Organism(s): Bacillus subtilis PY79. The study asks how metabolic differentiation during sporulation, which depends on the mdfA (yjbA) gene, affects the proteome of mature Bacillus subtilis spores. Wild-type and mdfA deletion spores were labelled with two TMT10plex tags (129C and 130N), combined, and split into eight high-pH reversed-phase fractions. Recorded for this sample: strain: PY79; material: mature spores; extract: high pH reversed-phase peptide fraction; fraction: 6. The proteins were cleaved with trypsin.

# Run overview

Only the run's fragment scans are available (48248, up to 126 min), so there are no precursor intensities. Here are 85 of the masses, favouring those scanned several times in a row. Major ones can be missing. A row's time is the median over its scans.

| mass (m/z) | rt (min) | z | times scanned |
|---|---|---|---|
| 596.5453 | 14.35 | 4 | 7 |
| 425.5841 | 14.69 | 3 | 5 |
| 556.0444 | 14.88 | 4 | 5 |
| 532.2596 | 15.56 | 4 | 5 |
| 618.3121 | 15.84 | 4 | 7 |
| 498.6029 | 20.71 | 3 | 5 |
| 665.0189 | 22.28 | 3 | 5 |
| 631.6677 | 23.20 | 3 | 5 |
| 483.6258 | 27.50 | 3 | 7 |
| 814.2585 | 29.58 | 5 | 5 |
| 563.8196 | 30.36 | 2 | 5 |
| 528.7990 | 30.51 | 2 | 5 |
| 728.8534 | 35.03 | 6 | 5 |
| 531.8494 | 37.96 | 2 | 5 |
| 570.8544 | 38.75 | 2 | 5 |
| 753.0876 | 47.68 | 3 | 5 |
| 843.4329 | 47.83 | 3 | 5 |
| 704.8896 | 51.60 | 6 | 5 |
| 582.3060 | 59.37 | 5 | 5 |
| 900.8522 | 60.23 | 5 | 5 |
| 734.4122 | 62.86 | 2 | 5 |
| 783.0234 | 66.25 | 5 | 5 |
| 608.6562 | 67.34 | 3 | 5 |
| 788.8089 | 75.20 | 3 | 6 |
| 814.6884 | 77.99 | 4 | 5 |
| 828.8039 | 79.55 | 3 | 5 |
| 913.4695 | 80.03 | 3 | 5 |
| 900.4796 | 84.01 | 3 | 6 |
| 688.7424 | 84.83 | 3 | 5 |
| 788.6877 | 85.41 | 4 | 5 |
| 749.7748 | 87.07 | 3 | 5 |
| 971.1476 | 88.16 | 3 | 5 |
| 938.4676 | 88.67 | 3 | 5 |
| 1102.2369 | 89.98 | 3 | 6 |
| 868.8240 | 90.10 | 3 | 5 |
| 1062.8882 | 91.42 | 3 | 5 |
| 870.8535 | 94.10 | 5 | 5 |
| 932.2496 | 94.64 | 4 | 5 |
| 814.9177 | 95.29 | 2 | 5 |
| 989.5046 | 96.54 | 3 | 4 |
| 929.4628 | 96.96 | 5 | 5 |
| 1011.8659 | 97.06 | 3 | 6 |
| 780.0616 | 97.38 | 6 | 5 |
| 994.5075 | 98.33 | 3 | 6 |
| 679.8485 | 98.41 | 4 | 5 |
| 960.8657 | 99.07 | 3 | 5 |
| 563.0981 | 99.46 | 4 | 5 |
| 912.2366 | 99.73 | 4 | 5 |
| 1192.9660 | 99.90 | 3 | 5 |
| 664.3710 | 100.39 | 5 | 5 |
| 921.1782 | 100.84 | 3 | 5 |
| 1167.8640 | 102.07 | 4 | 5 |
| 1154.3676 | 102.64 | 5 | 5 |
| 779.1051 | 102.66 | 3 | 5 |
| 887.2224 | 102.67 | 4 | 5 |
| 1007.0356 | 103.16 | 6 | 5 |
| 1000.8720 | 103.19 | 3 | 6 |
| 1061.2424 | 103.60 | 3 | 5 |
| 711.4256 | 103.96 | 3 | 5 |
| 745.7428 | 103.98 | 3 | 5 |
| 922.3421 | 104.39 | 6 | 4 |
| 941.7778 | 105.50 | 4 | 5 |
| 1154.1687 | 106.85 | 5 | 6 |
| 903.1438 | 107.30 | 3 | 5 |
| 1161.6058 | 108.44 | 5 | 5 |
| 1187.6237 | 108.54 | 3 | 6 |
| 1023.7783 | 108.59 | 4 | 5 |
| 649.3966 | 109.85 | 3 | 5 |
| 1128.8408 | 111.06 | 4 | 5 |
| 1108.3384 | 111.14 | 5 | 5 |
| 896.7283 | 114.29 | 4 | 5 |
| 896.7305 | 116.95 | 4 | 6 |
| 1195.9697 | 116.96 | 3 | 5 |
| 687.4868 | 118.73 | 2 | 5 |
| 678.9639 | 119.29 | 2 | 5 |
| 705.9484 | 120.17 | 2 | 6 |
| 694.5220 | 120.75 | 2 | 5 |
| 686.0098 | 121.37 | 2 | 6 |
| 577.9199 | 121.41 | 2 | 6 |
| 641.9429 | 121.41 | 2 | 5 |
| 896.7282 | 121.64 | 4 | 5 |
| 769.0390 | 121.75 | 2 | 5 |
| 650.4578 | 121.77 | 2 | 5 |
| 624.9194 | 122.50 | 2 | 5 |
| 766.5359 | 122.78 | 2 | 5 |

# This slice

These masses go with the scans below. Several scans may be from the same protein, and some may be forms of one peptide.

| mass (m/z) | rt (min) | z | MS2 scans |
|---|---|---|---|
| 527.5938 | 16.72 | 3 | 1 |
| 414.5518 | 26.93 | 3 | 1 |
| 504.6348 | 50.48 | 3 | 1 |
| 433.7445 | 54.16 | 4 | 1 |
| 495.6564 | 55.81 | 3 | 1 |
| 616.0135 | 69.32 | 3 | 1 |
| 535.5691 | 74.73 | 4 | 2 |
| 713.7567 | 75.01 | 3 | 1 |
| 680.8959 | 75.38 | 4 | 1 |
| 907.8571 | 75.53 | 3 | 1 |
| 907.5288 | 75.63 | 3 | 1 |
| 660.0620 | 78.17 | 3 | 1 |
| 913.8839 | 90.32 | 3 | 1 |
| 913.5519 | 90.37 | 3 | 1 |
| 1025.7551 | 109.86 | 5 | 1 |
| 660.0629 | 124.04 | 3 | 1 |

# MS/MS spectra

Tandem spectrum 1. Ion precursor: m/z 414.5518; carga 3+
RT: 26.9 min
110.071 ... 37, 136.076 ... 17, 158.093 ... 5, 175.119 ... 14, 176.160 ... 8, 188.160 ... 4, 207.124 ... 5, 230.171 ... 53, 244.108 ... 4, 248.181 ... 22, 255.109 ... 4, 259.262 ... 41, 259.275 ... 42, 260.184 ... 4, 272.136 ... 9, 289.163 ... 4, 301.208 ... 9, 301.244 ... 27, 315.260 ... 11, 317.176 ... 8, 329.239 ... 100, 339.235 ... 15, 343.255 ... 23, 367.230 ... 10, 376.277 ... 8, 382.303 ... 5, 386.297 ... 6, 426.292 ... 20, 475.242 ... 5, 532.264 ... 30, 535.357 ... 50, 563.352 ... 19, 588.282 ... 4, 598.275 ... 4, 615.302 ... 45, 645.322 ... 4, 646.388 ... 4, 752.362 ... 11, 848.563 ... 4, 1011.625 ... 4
Ions assigned:
175.119,y1 +R
289.163,y2 +N
475.242,y3 +W
532.264,y4 +G
329.239,b1 +(tmt)-V
426.292,b2 +P
563.352,b3 +H
158.093,y1-NH3
272.136,y2-NH3
615.302,y5-CH4SO
752.362,y6-CH4SO
646.388,b4-CH4SO
301.244,a1
535.357,a3
244.108,int. GW
110.071,imm H
230.171,whole tag
Sequence: (tmt)-VPHM(ox)GWNR
Confidence: 99%

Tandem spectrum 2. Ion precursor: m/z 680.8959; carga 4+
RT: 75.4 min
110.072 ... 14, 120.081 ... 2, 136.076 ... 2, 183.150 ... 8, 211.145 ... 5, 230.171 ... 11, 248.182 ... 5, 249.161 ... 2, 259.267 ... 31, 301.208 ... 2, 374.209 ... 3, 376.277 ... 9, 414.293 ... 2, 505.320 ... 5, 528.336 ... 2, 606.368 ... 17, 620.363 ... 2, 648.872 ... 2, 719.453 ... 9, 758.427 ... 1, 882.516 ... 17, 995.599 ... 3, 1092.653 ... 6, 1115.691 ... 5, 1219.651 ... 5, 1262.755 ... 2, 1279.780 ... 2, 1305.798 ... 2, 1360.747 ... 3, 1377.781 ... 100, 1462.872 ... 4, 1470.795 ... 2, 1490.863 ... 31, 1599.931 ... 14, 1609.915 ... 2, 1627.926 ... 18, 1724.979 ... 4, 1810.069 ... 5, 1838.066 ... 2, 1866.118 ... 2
Ions assigned:
376.277,y1 +K(tmt)
505.320,y2 +E
606.368,y3 +T
719.453,y4 +I
882.516,y5 +Y
995.599,y6 +I
1092.653,y7 +P
301.208,b1 +(tmt)-A
414.293,b2 +L
528.336,b3 +N
758.427,b5 +TE
1115.691,b6 +K(tmt)
1262.755,b7 +F
1377.781,b8 +D
1490.863,b9 +I
1627.926,b10 +H
1724.979,b11 +P
1838.066,b12 +I
1360.747,b8-NH3
1609.915,b10-H2O
1462.872,a9
1599.931,a10
1810.069,a12
183.150,int. PI-CO
211.145,int. PI
374.209,int. PIY
620.363,int. K(tmt)FD
110.072,imm H
120.081,imm F
136.076,imm Y
230.171,whole tag
Sequence: (tmt)-ALNTEK(tmt)FDIHPIYITEK(tmt) with an M+1 precursor
Confidence: 99%

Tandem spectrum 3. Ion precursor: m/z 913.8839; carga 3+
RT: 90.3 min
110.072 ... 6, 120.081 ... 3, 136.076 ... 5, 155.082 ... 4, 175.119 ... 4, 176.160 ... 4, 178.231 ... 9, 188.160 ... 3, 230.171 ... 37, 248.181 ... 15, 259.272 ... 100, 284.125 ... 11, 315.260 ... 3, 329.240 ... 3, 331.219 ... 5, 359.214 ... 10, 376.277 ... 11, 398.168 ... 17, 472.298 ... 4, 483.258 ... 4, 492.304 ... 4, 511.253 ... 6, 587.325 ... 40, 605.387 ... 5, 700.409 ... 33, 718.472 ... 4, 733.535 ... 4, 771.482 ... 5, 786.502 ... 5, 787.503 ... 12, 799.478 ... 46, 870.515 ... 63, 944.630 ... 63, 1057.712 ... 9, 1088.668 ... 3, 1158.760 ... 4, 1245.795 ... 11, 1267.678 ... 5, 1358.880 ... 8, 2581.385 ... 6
Ions assigned:
376.277,y1 +K(tmt)
733.535,y2 +K(tmt)
944.630,y4 +PN
1057.712,y5 +L
1158.760,y6 +T
1245.795,y7 +S
1358.880,y8 +L
359.214,b1 +(tmt)-E
472.298,b2 +I
587.325,b3 +D
700.409,b4 +L
799.478,b5 +V
870.515,b6 +A
1267.678,b10
331.219,a1
771.482,a5
155.082,int. PG
284.125,int. PGE
398.168,int. PGEN
511.253,int. PGENI
230.171,whole tag
Sequence: (tmt)-EIDLVAPGENILSTLPNK(tmt)K(tmt) with an M+1 precursor
Confidence: 99%

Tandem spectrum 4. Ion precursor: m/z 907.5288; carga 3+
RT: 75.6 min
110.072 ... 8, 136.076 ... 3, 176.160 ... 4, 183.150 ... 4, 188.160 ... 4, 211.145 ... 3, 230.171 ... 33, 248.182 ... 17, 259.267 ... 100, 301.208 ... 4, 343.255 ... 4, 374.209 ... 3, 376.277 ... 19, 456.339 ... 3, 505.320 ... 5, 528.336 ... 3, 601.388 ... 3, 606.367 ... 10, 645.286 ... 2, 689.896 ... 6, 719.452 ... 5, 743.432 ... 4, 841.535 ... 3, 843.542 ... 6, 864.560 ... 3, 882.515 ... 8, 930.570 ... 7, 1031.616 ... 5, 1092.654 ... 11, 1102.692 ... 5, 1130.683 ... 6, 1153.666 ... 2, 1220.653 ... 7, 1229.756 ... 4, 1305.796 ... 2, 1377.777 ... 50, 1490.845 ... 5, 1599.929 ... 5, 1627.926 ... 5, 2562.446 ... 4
Ions assigned:
376.277,y1 +K(tmt)
505.320,y2 +E
606.367,y3 +T
719.452,y4 +I
882.515,y5 +Y
1092.654,y7 +PI
301.208,b1 +(tmt)-A
528.336,b3 +LN
1377.777,b8
1627.926,b10 +IH
1599.929,a10
374.209,int. PIY
110.072,imm H
136.076,imm Y
230.171,whole tag
Sequence: (tmt)-ALNTEK(tmt)FDIHPIYITEK(tmt) with an M+1 precursor
Confidence: 99%

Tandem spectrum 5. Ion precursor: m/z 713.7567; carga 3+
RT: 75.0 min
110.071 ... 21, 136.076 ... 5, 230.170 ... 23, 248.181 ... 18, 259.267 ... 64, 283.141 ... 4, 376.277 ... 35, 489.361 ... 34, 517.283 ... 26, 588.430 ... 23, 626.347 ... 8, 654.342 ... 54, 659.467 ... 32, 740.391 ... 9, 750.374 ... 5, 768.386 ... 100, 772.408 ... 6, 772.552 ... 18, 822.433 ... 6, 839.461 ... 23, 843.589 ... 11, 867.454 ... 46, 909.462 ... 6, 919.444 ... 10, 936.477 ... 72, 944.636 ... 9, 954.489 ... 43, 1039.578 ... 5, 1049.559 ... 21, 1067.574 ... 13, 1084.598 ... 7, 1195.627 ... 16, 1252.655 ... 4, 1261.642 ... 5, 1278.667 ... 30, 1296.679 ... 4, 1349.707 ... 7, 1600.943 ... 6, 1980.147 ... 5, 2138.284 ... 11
Ions assigned:
376.277,y1 +K(tmt)
489.361,y2 +I
588.430,y3 +V
659.467,y4 +A
772.552,y5 +L
843.589,y6 +A
944.636,y7 +T
517.283,b3 +(tmt)-SAE
654.342,b4 +H
768.386,b5 +N
867.454,b6 +V
954.489,b7 +S
1067.574,b8 +L
1195.627,b9 +Q
1296.679,b10 +T
750.374,b5-H2O
936.477,b7-H2O
1049.559,b8-H2O
1278.667,b10-H2O
1349.707,b11-H2O
626.347,a4
740.391,a5
839.461,a6
1039.578,a8
110.071,imm H
230.170,whole tag
Sequence: (tmt)-SAEHNVSLQTALAVIK(tmt)
Confidence: 99%

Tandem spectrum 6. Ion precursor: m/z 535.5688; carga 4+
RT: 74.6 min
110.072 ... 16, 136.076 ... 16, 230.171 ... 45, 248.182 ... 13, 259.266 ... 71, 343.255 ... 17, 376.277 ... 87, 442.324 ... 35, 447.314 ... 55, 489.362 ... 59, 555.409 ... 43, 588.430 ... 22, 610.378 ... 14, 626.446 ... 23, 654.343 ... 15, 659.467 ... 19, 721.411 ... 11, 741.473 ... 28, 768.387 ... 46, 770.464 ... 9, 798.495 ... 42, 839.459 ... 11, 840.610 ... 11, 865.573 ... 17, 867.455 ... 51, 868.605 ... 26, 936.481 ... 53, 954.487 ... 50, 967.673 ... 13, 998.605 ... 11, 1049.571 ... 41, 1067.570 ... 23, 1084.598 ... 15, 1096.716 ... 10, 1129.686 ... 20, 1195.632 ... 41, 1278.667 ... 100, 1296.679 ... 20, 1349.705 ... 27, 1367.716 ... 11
Same neutral mass as scan 5, at another charge and at about the same time. Shared peaks include that scan's b7, b8, b9, b10, y1, y2, y3 and y4.
Ions assigned:
376.277,y1 +K(tmt)
489.362,y2 +I
588.430,y3 +V
659.467,y4 +A
654.343,b4
768.387,b5 +N
867.455,b6 +V
954.487,b7 +S
1067.570,b8 +L
1195.632,b9 +Q
1296.679,b10 +T
1367.716,b11 +A
936.481,b7-H2O
1049.571,b8-H2O
1278.667,b10-H2O
1349.705,b11-H2O
839.459,a6
110.072,imm H
230.171,whole tag
Sequence: (tmt)-SAEHNVSLQTALAVIK(tmt)
Confidence: 99%

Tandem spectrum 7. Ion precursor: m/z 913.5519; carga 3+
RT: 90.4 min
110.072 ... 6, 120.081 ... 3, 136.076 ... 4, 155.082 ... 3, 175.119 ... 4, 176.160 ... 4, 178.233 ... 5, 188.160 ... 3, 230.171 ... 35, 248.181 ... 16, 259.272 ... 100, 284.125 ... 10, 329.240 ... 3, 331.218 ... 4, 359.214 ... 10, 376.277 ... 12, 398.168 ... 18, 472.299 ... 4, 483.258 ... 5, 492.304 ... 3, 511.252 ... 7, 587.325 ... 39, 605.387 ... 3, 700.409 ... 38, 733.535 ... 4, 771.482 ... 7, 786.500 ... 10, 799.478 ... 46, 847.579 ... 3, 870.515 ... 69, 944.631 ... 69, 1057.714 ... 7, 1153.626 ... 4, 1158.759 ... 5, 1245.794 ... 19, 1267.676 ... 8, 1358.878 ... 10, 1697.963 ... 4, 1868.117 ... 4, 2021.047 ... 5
Ions assigned:
376.277,y1 +K(tmt)
733.535,y2 +K(tmt)
847.579,y3 +N
944.631,y4 +P
1057.714,y5 +L
1158.759,y6 +T
1245.794,y7 +S
1358.878,y8 +L
359.214,b1 +(tmt)-E
472.299,b2 +I
587.325,b3 +D
700.409,b4 +L
799.478,b5 +V
870.515,b6 +A
1153.626,b9 +PGE
1267.676,b10 +N
331.218,a1
771.482,a5
155.082,int. PG
284.125,int. PGE
398.168,int. PGEN
511.252,int. PGENI
230.171,whole tag
Sequence: (tmt)-EIDLVAPGENILSTLPNK(tmt)K(tmt)
Confidence: 90%

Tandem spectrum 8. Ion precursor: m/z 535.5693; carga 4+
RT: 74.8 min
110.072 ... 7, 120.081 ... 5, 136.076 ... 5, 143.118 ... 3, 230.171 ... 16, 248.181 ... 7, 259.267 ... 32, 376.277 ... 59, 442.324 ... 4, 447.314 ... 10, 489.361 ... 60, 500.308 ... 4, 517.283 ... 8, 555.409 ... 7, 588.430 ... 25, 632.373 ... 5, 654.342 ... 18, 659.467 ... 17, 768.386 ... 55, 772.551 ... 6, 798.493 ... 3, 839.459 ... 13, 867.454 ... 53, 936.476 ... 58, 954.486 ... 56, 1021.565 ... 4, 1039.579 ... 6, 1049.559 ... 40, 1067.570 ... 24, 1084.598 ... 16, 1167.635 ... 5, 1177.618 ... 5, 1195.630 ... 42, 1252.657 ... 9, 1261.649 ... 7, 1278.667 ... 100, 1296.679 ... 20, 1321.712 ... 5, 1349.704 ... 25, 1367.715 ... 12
Same neutral mass as scan 5, in a different charge state and at about the same time. Shared peaks include scan 5's b8, b9, b10, y1, y2, y3, y4 and y5.
Ions assigned:
376.277,y1 +K(tmt)
489.361,y2 +I
588.430,y3 +V
659.467,y4 +A
772.551,y5 +L
517.283,b3 +(tmt)-SAE
654.342,b4 +H
768.386,b5 +N
867.454,b6 +V
954.486,b7 +S
1067.570,b8 +L
1195.630,b9 +Q
1296.679,b10 +T
1367.715,b11 +A
936.476,b7-H2O
1049.559,b8-H2O
1177.618,b9-H2O
1278.667,b10-H2O
1349.704,b11-H2O
839.459,a6
1039.579,a8
1167.635,a9
110.072,imm H
230.171,whole tag
Sequence: (tmt)-SAEHNVSLQTALAVIK(tmt)
Confidence: 99%

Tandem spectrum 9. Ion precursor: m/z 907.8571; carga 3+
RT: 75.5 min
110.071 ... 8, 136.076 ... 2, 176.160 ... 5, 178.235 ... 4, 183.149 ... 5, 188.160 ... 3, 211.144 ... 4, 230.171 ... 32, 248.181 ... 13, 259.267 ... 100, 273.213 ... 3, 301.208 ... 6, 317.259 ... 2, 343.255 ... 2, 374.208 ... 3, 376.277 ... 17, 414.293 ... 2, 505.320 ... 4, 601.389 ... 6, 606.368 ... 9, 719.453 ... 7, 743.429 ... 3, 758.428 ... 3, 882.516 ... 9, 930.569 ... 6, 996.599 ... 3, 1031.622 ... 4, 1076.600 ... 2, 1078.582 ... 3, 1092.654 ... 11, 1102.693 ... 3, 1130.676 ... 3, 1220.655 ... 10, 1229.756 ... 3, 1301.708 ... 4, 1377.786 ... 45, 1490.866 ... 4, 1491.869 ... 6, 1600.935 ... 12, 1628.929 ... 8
Ions assigned:
376.277,y1 +K(tmt)
505.320,y2 +E
606.368,y3 +T
719.453,y4 +I
882.516,y5 +Y
1092.654,y7 +PI
301.208,b1 +(tmt)-A
414.293,b2 +L
758.428,b5 +NTE
1377.786,b8 +K(tmt)FD
1490.866,b9 +I
273.213,a1
374.208,int. PIY
110.071,imm H
136.076,imm Y
230.171,whole tag
1491.869,b9 isotope
Sequence: (tmt)-ALNTEK(tmt)FDIHPIYITEK(tmt) with an M+2 precursor
Confidence: 98%

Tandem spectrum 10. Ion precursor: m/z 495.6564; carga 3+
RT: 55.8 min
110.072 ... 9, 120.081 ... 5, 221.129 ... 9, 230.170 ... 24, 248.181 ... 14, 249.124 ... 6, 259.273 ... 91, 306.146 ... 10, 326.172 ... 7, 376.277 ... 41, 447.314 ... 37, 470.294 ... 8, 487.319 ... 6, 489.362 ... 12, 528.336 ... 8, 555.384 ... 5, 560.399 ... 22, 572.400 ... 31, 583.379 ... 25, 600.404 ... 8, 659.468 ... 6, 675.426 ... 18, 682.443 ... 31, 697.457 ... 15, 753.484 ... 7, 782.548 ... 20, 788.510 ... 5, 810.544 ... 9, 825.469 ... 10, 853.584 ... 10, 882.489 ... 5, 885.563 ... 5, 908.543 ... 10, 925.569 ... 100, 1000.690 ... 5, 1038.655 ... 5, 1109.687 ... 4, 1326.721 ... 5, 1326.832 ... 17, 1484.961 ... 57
Ions assigned:
376.277,y1 +K(tmt)
447.314,y2 +A
560.399,y3 +I
675.426,y4 +D
788.510,y5 +L
885.563,y6 +P
487.319,b2 +(tmt)-RT
600.404,b3 +L
697.457,b4 +P
810.544,b5 +L
925.569,b6 +D
1038.655,b7 +I
1109.687,b8 +A
470.294,b2-NH3
583.379,b3-NH3
908.543,b6-NH3
782.548,a5
1484.961,prec
326.172,int. PLD
230.170,whole tag
Sequence: (tmt)-RTLPLDIAK(tmt)
Confidence: 99%

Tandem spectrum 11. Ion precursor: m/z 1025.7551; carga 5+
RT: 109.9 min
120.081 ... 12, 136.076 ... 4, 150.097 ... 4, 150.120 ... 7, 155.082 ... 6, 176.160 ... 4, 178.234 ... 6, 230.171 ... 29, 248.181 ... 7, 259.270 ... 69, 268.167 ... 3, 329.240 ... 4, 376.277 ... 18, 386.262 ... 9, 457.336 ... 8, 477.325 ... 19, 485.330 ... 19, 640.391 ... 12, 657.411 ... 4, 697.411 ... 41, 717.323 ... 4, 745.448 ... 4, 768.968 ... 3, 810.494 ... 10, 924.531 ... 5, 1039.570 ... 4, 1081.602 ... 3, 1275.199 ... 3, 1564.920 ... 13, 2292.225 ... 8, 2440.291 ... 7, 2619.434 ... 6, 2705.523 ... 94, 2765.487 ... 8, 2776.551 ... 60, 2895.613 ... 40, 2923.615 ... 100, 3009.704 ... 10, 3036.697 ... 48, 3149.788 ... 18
Ions assigned:
376.277,y1 +K(tmt)
477.325,y2 +T
640.391,y3 +Y
697.411,y4 +G
810.494,y5 +L
924.531,y6 +N
1039.570,y7 +D
329.240,b1 +(tmt)-V
386.262,b2 +G
485.330,b3 +V
745.448,b5 +PY
1564.920,b10
2705.523,b18
2776.551,b19 +A
2923.615,b20 +F
3036.697,b21 +I
3149.788,b22 +L
457.336,a3
2895.613,a20
155.082,int. PG
268.167,int. LPG
120.081,imm F
136.076,imm Y
230.171,whole tag
Sequence: (tmt)-VGVPYFVSEK(tmt)PEELK(tmt)EADAFILPGVGSFGDAM(ox)DNLGYTK(tmt) with an M+2 precursor
Confidence: 75%
Not ruled out: (tmt)-VGVPYFVSEK(tmt)PEELK(tmt)EADAFILP(ox)GVGSFGDAMDNLGYTK(tmt) with an M+2 precursor (15%)
Too few site-determining ions to place the modification firmly.

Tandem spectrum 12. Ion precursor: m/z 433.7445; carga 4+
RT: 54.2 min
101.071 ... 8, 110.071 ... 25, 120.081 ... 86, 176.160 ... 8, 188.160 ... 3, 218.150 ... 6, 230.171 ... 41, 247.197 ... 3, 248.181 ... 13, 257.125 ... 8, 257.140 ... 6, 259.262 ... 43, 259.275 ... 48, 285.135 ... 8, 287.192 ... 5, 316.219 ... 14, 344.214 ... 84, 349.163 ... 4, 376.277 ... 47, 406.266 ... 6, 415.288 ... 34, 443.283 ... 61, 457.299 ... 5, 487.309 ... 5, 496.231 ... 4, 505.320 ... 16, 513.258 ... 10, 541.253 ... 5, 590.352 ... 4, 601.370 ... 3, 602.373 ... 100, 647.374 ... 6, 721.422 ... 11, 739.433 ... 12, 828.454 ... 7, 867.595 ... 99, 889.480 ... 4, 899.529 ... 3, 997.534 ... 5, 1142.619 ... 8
Ions assigned:
376.277,y1 +K(tmt)
505.320,y2 +E
602.373,y3 +P
739.433,y4 +H
1142.619,y8
344.214,b1 +(tmt)-N
443.283,b2 +V
590.352,b3 +F
647.374,b4 +G
487.309,y2-H2O
721.422,y4-H2O
997.534,y6-NH3
828.454,b6-H2O
316.219,a1
415.288,a2
257.125,int. GAQ
257.140,int. FH-CO
285.135,int. FH
101.071,imm Q
110.071,imm H
120.081,imm F
230.171,whole tag
Sequence: (tmt)-NVFGAQFHPEK(tmt)
Confidence: 99%

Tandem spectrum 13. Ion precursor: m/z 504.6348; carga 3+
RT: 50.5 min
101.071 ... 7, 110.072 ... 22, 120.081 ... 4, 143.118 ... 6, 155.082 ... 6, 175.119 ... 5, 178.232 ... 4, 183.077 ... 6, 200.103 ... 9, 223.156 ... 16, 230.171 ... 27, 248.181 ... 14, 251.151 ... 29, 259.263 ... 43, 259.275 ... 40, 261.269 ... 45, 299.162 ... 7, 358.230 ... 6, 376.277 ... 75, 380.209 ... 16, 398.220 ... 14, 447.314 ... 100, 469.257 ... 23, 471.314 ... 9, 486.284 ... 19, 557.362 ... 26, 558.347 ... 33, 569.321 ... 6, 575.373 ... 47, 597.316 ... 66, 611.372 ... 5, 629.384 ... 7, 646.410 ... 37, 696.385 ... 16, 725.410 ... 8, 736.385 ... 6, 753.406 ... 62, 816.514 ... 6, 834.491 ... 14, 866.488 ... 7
Ions assigned:
376.277,y1 +K(tmt)
447.314,y2 +A
575.373,y3 +Q
646.410,y4 +A
816.514,y6 +GL
251.151,b2 +HL
398.220,b3 +F
469.257,b4 +A
597.316,b5 +Q
299.162,b5²⁺
696.385,b6 +V
753.406,b7 +G
866.488,b8 +L
557.362,y3-H2O
558.347,y3-NH3
629.384,y4-NH3
380.209,b3-H2O
736.385,b7-NH3
223.156,a2
569.321,a5
725.410,a7
200.103,int. AQ
101.071,imm Q
110.072,imm H
120.081,imm F
230.171,whole tag
Sequence: HLFAQVGLAQAK(tmt)
Confidence: 99%

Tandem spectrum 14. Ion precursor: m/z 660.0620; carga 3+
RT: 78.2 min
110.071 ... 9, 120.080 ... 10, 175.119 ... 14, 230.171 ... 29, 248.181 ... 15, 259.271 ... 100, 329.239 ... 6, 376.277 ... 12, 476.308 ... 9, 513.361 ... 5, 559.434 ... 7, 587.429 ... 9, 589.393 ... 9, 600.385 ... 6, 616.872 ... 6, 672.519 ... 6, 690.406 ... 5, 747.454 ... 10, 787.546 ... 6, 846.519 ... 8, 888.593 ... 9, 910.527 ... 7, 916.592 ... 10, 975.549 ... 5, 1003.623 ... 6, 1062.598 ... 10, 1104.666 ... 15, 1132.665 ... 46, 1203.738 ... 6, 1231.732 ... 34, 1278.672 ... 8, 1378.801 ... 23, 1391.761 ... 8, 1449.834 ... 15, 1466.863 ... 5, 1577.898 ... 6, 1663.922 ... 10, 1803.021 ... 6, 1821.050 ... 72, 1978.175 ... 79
Ions assigned:
175.119,y1 +R
600.385,y5
747.454,y6 +F
846.519,y7 +V
1062.598,y9 +SE
1278.672,y11 +SE
1391.761,y12 +L
587.429,b1 +(tmt)-K(tmt)
787.546,b3 +LS
916.592,b4 +E
1003.623,b5 +S
1132.665,b6 +E
1231.732,b7 +V
1378.801,b8 +F
1449.834,b9 +A
1577.898,b10 +Q
559.434,a1
672.519,a2
888.593,a4
1104.666,a6
1203.738,a7
1978.175,prec
120.080,imm F
230.171,whole tag
Sequence: (tmt)-K(tmt)LSESEVFAQLIR
Confidence: 99%

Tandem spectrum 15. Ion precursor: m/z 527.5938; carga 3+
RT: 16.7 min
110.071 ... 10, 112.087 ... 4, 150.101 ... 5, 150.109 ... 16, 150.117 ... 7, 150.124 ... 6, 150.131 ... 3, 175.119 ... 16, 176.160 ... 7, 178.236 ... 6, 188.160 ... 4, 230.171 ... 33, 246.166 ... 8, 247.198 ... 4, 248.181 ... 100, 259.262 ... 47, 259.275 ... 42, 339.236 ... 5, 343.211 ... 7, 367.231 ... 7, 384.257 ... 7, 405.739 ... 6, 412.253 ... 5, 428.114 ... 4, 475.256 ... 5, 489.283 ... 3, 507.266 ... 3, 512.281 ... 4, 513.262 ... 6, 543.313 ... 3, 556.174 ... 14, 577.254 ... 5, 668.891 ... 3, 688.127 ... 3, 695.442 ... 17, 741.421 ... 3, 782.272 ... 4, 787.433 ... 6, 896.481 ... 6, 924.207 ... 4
Ions assigned: -
Sequence: no confident match

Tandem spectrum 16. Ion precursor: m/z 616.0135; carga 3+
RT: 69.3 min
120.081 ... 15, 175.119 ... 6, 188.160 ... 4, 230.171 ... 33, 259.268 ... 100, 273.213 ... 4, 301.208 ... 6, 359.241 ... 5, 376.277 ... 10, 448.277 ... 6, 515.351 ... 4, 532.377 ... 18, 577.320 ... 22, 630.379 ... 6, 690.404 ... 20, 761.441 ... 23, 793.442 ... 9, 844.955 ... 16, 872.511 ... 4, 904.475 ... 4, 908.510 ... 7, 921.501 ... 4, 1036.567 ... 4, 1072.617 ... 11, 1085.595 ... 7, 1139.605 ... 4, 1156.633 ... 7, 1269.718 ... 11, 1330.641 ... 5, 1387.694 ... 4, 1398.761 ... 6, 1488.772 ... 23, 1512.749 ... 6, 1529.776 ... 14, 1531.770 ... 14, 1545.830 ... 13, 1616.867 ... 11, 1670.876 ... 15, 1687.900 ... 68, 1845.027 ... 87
Ions assigned:
376.277,y1 +K(tmt)
532.377,y2 +R
1085.595,y6
1156.633,y7 +A
1269.718,y8 +L
1398.761,y9 +E
1545.830,y10 +F
301.208,b1 +(tmt)-A
448.277,b2 +F
577.320,b3 +E
690.404,b4 +L
761.441,b5 +A
908.510,b6 +F
1036.567,b7 +Q
515.351,y2-NH3
630.379,y3-NH3
793.442,y4-NH3
921.501,y5-NH3
1139.605,y7-NH3
273.213,a1
120.081,imm F
230.171,whole tag
Sequence: (tmt)-AFELAFQYDRK(tmt)
Confidence: 99%

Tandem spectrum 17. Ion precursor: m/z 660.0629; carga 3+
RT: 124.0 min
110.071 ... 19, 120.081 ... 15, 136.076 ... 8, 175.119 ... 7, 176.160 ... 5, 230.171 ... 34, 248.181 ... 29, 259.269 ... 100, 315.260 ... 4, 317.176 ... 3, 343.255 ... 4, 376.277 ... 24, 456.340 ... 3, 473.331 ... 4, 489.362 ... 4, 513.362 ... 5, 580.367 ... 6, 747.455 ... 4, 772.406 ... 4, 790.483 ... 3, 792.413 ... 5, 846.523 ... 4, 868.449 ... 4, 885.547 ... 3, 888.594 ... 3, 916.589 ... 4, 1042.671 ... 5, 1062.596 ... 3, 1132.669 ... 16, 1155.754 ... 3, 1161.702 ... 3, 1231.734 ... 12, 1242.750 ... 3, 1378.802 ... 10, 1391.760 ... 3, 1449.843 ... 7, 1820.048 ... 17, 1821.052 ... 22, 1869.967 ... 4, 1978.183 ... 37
Same precursor as scan 14, but 46 min later. Recurring here: that scan's b7, b8, b9, y1, y6, y7, y9 and y12.
Ions assigned:
175.119,y1 +R
747.455,y6
846.523,y7 +V
1062.596,y9 +SE
1391.760,y12 +LSE
916.589,b4
1132.669,b6 +SE
1231.734,b7 +V
1378.802,b8 +F
1449.843,b9 +A
888.594,a4
1978.183,prec
120.081,imm F
230.171,whole tag
Sequence: (tmt)-K(tmt)LSESEVFAQLIR
Confidence: 99%

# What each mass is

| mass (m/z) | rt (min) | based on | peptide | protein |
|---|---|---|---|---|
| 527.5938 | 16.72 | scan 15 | unknown | - |
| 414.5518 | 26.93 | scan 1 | (tmt)-VPHM(ox)GWNR | hisH |
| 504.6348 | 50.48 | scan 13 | HLFAQVGLAQAK(tmt) | ddl |
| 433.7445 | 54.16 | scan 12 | (tmt)-NVFGAQFHPEK(tmt) | hisH |
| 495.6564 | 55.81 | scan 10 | (tmt)-RTLPLDIAK(tmt) | isp |
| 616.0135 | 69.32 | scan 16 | (tmt)-AFELAFQYDRK(tmt) | ddl |
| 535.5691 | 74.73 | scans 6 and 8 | (tmt)-SAEHNVSLQTALAVIK(tmt) | ddl |
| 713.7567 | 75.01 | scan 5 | (tmt)-SAEHNVSLQTALAVIK(tmt) | ddl |
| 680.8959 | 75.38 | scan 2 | (tmt)-ALNTEK(tmt)FDIHPIYITEK(tmt) with an M+1 precursor | ddl |
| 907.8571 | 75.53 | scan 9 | (tmt)-ALNTEK(tmt)FDIHPIYITEK(tmt) with an M+2 precursor | ddl |
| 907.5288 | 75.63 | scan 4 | (tmt)-ALNTEK(tmt)FDIHPIYITEK(tmt) with an M+1 precursor | ddl |
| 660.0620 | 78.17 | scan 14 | (tmt)-K(tmt)LSESEVFAQLIR | isp |
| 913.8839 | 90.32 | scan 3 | (tmt)-EIDLVAPGENILSTLPNK(tmt)K(tmt) with an M+1 precursor | isp |
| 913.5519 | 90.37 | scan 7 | (tmt)-EIDLVAPGENILSTLPNK(tmt)K(tmt) | isp |
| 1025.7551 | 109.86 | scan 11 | (tmt)-VGVPYFVSEK(tmt)PEELK(tmt)EADAFILPGVGSFGDAM(ox)DNLGYTK(tmt) with an M+2 precursor (site uncertain) | hisH |
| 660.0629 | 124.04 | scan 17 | (tmt)-K(tmt)LSESEVFAQLIR | isp |

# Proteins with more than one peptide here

- Scans 1, 11 and 12: 3 peptides of Imidazole glycerol phosphate synthase subunit HisH (hisH, O34565). These scans cover residues 22-60, 120-127 and 179-189 of its 212 residues.
- Scans 2, 4, 5, 6, 8, 9, 13 and 16: 4 peptides of D-alanine--D-alanine ligase (ddl, P96612). These scans cover residues 6-38, 134-145 and 198-208 of its 354 residues.
- Scans 3, 7, 10, 14 and 17: 3 peptides of Major intracellular serine protease (isp, P11018). These scans cover residues 220-238 and 270-291 of its 319 residues.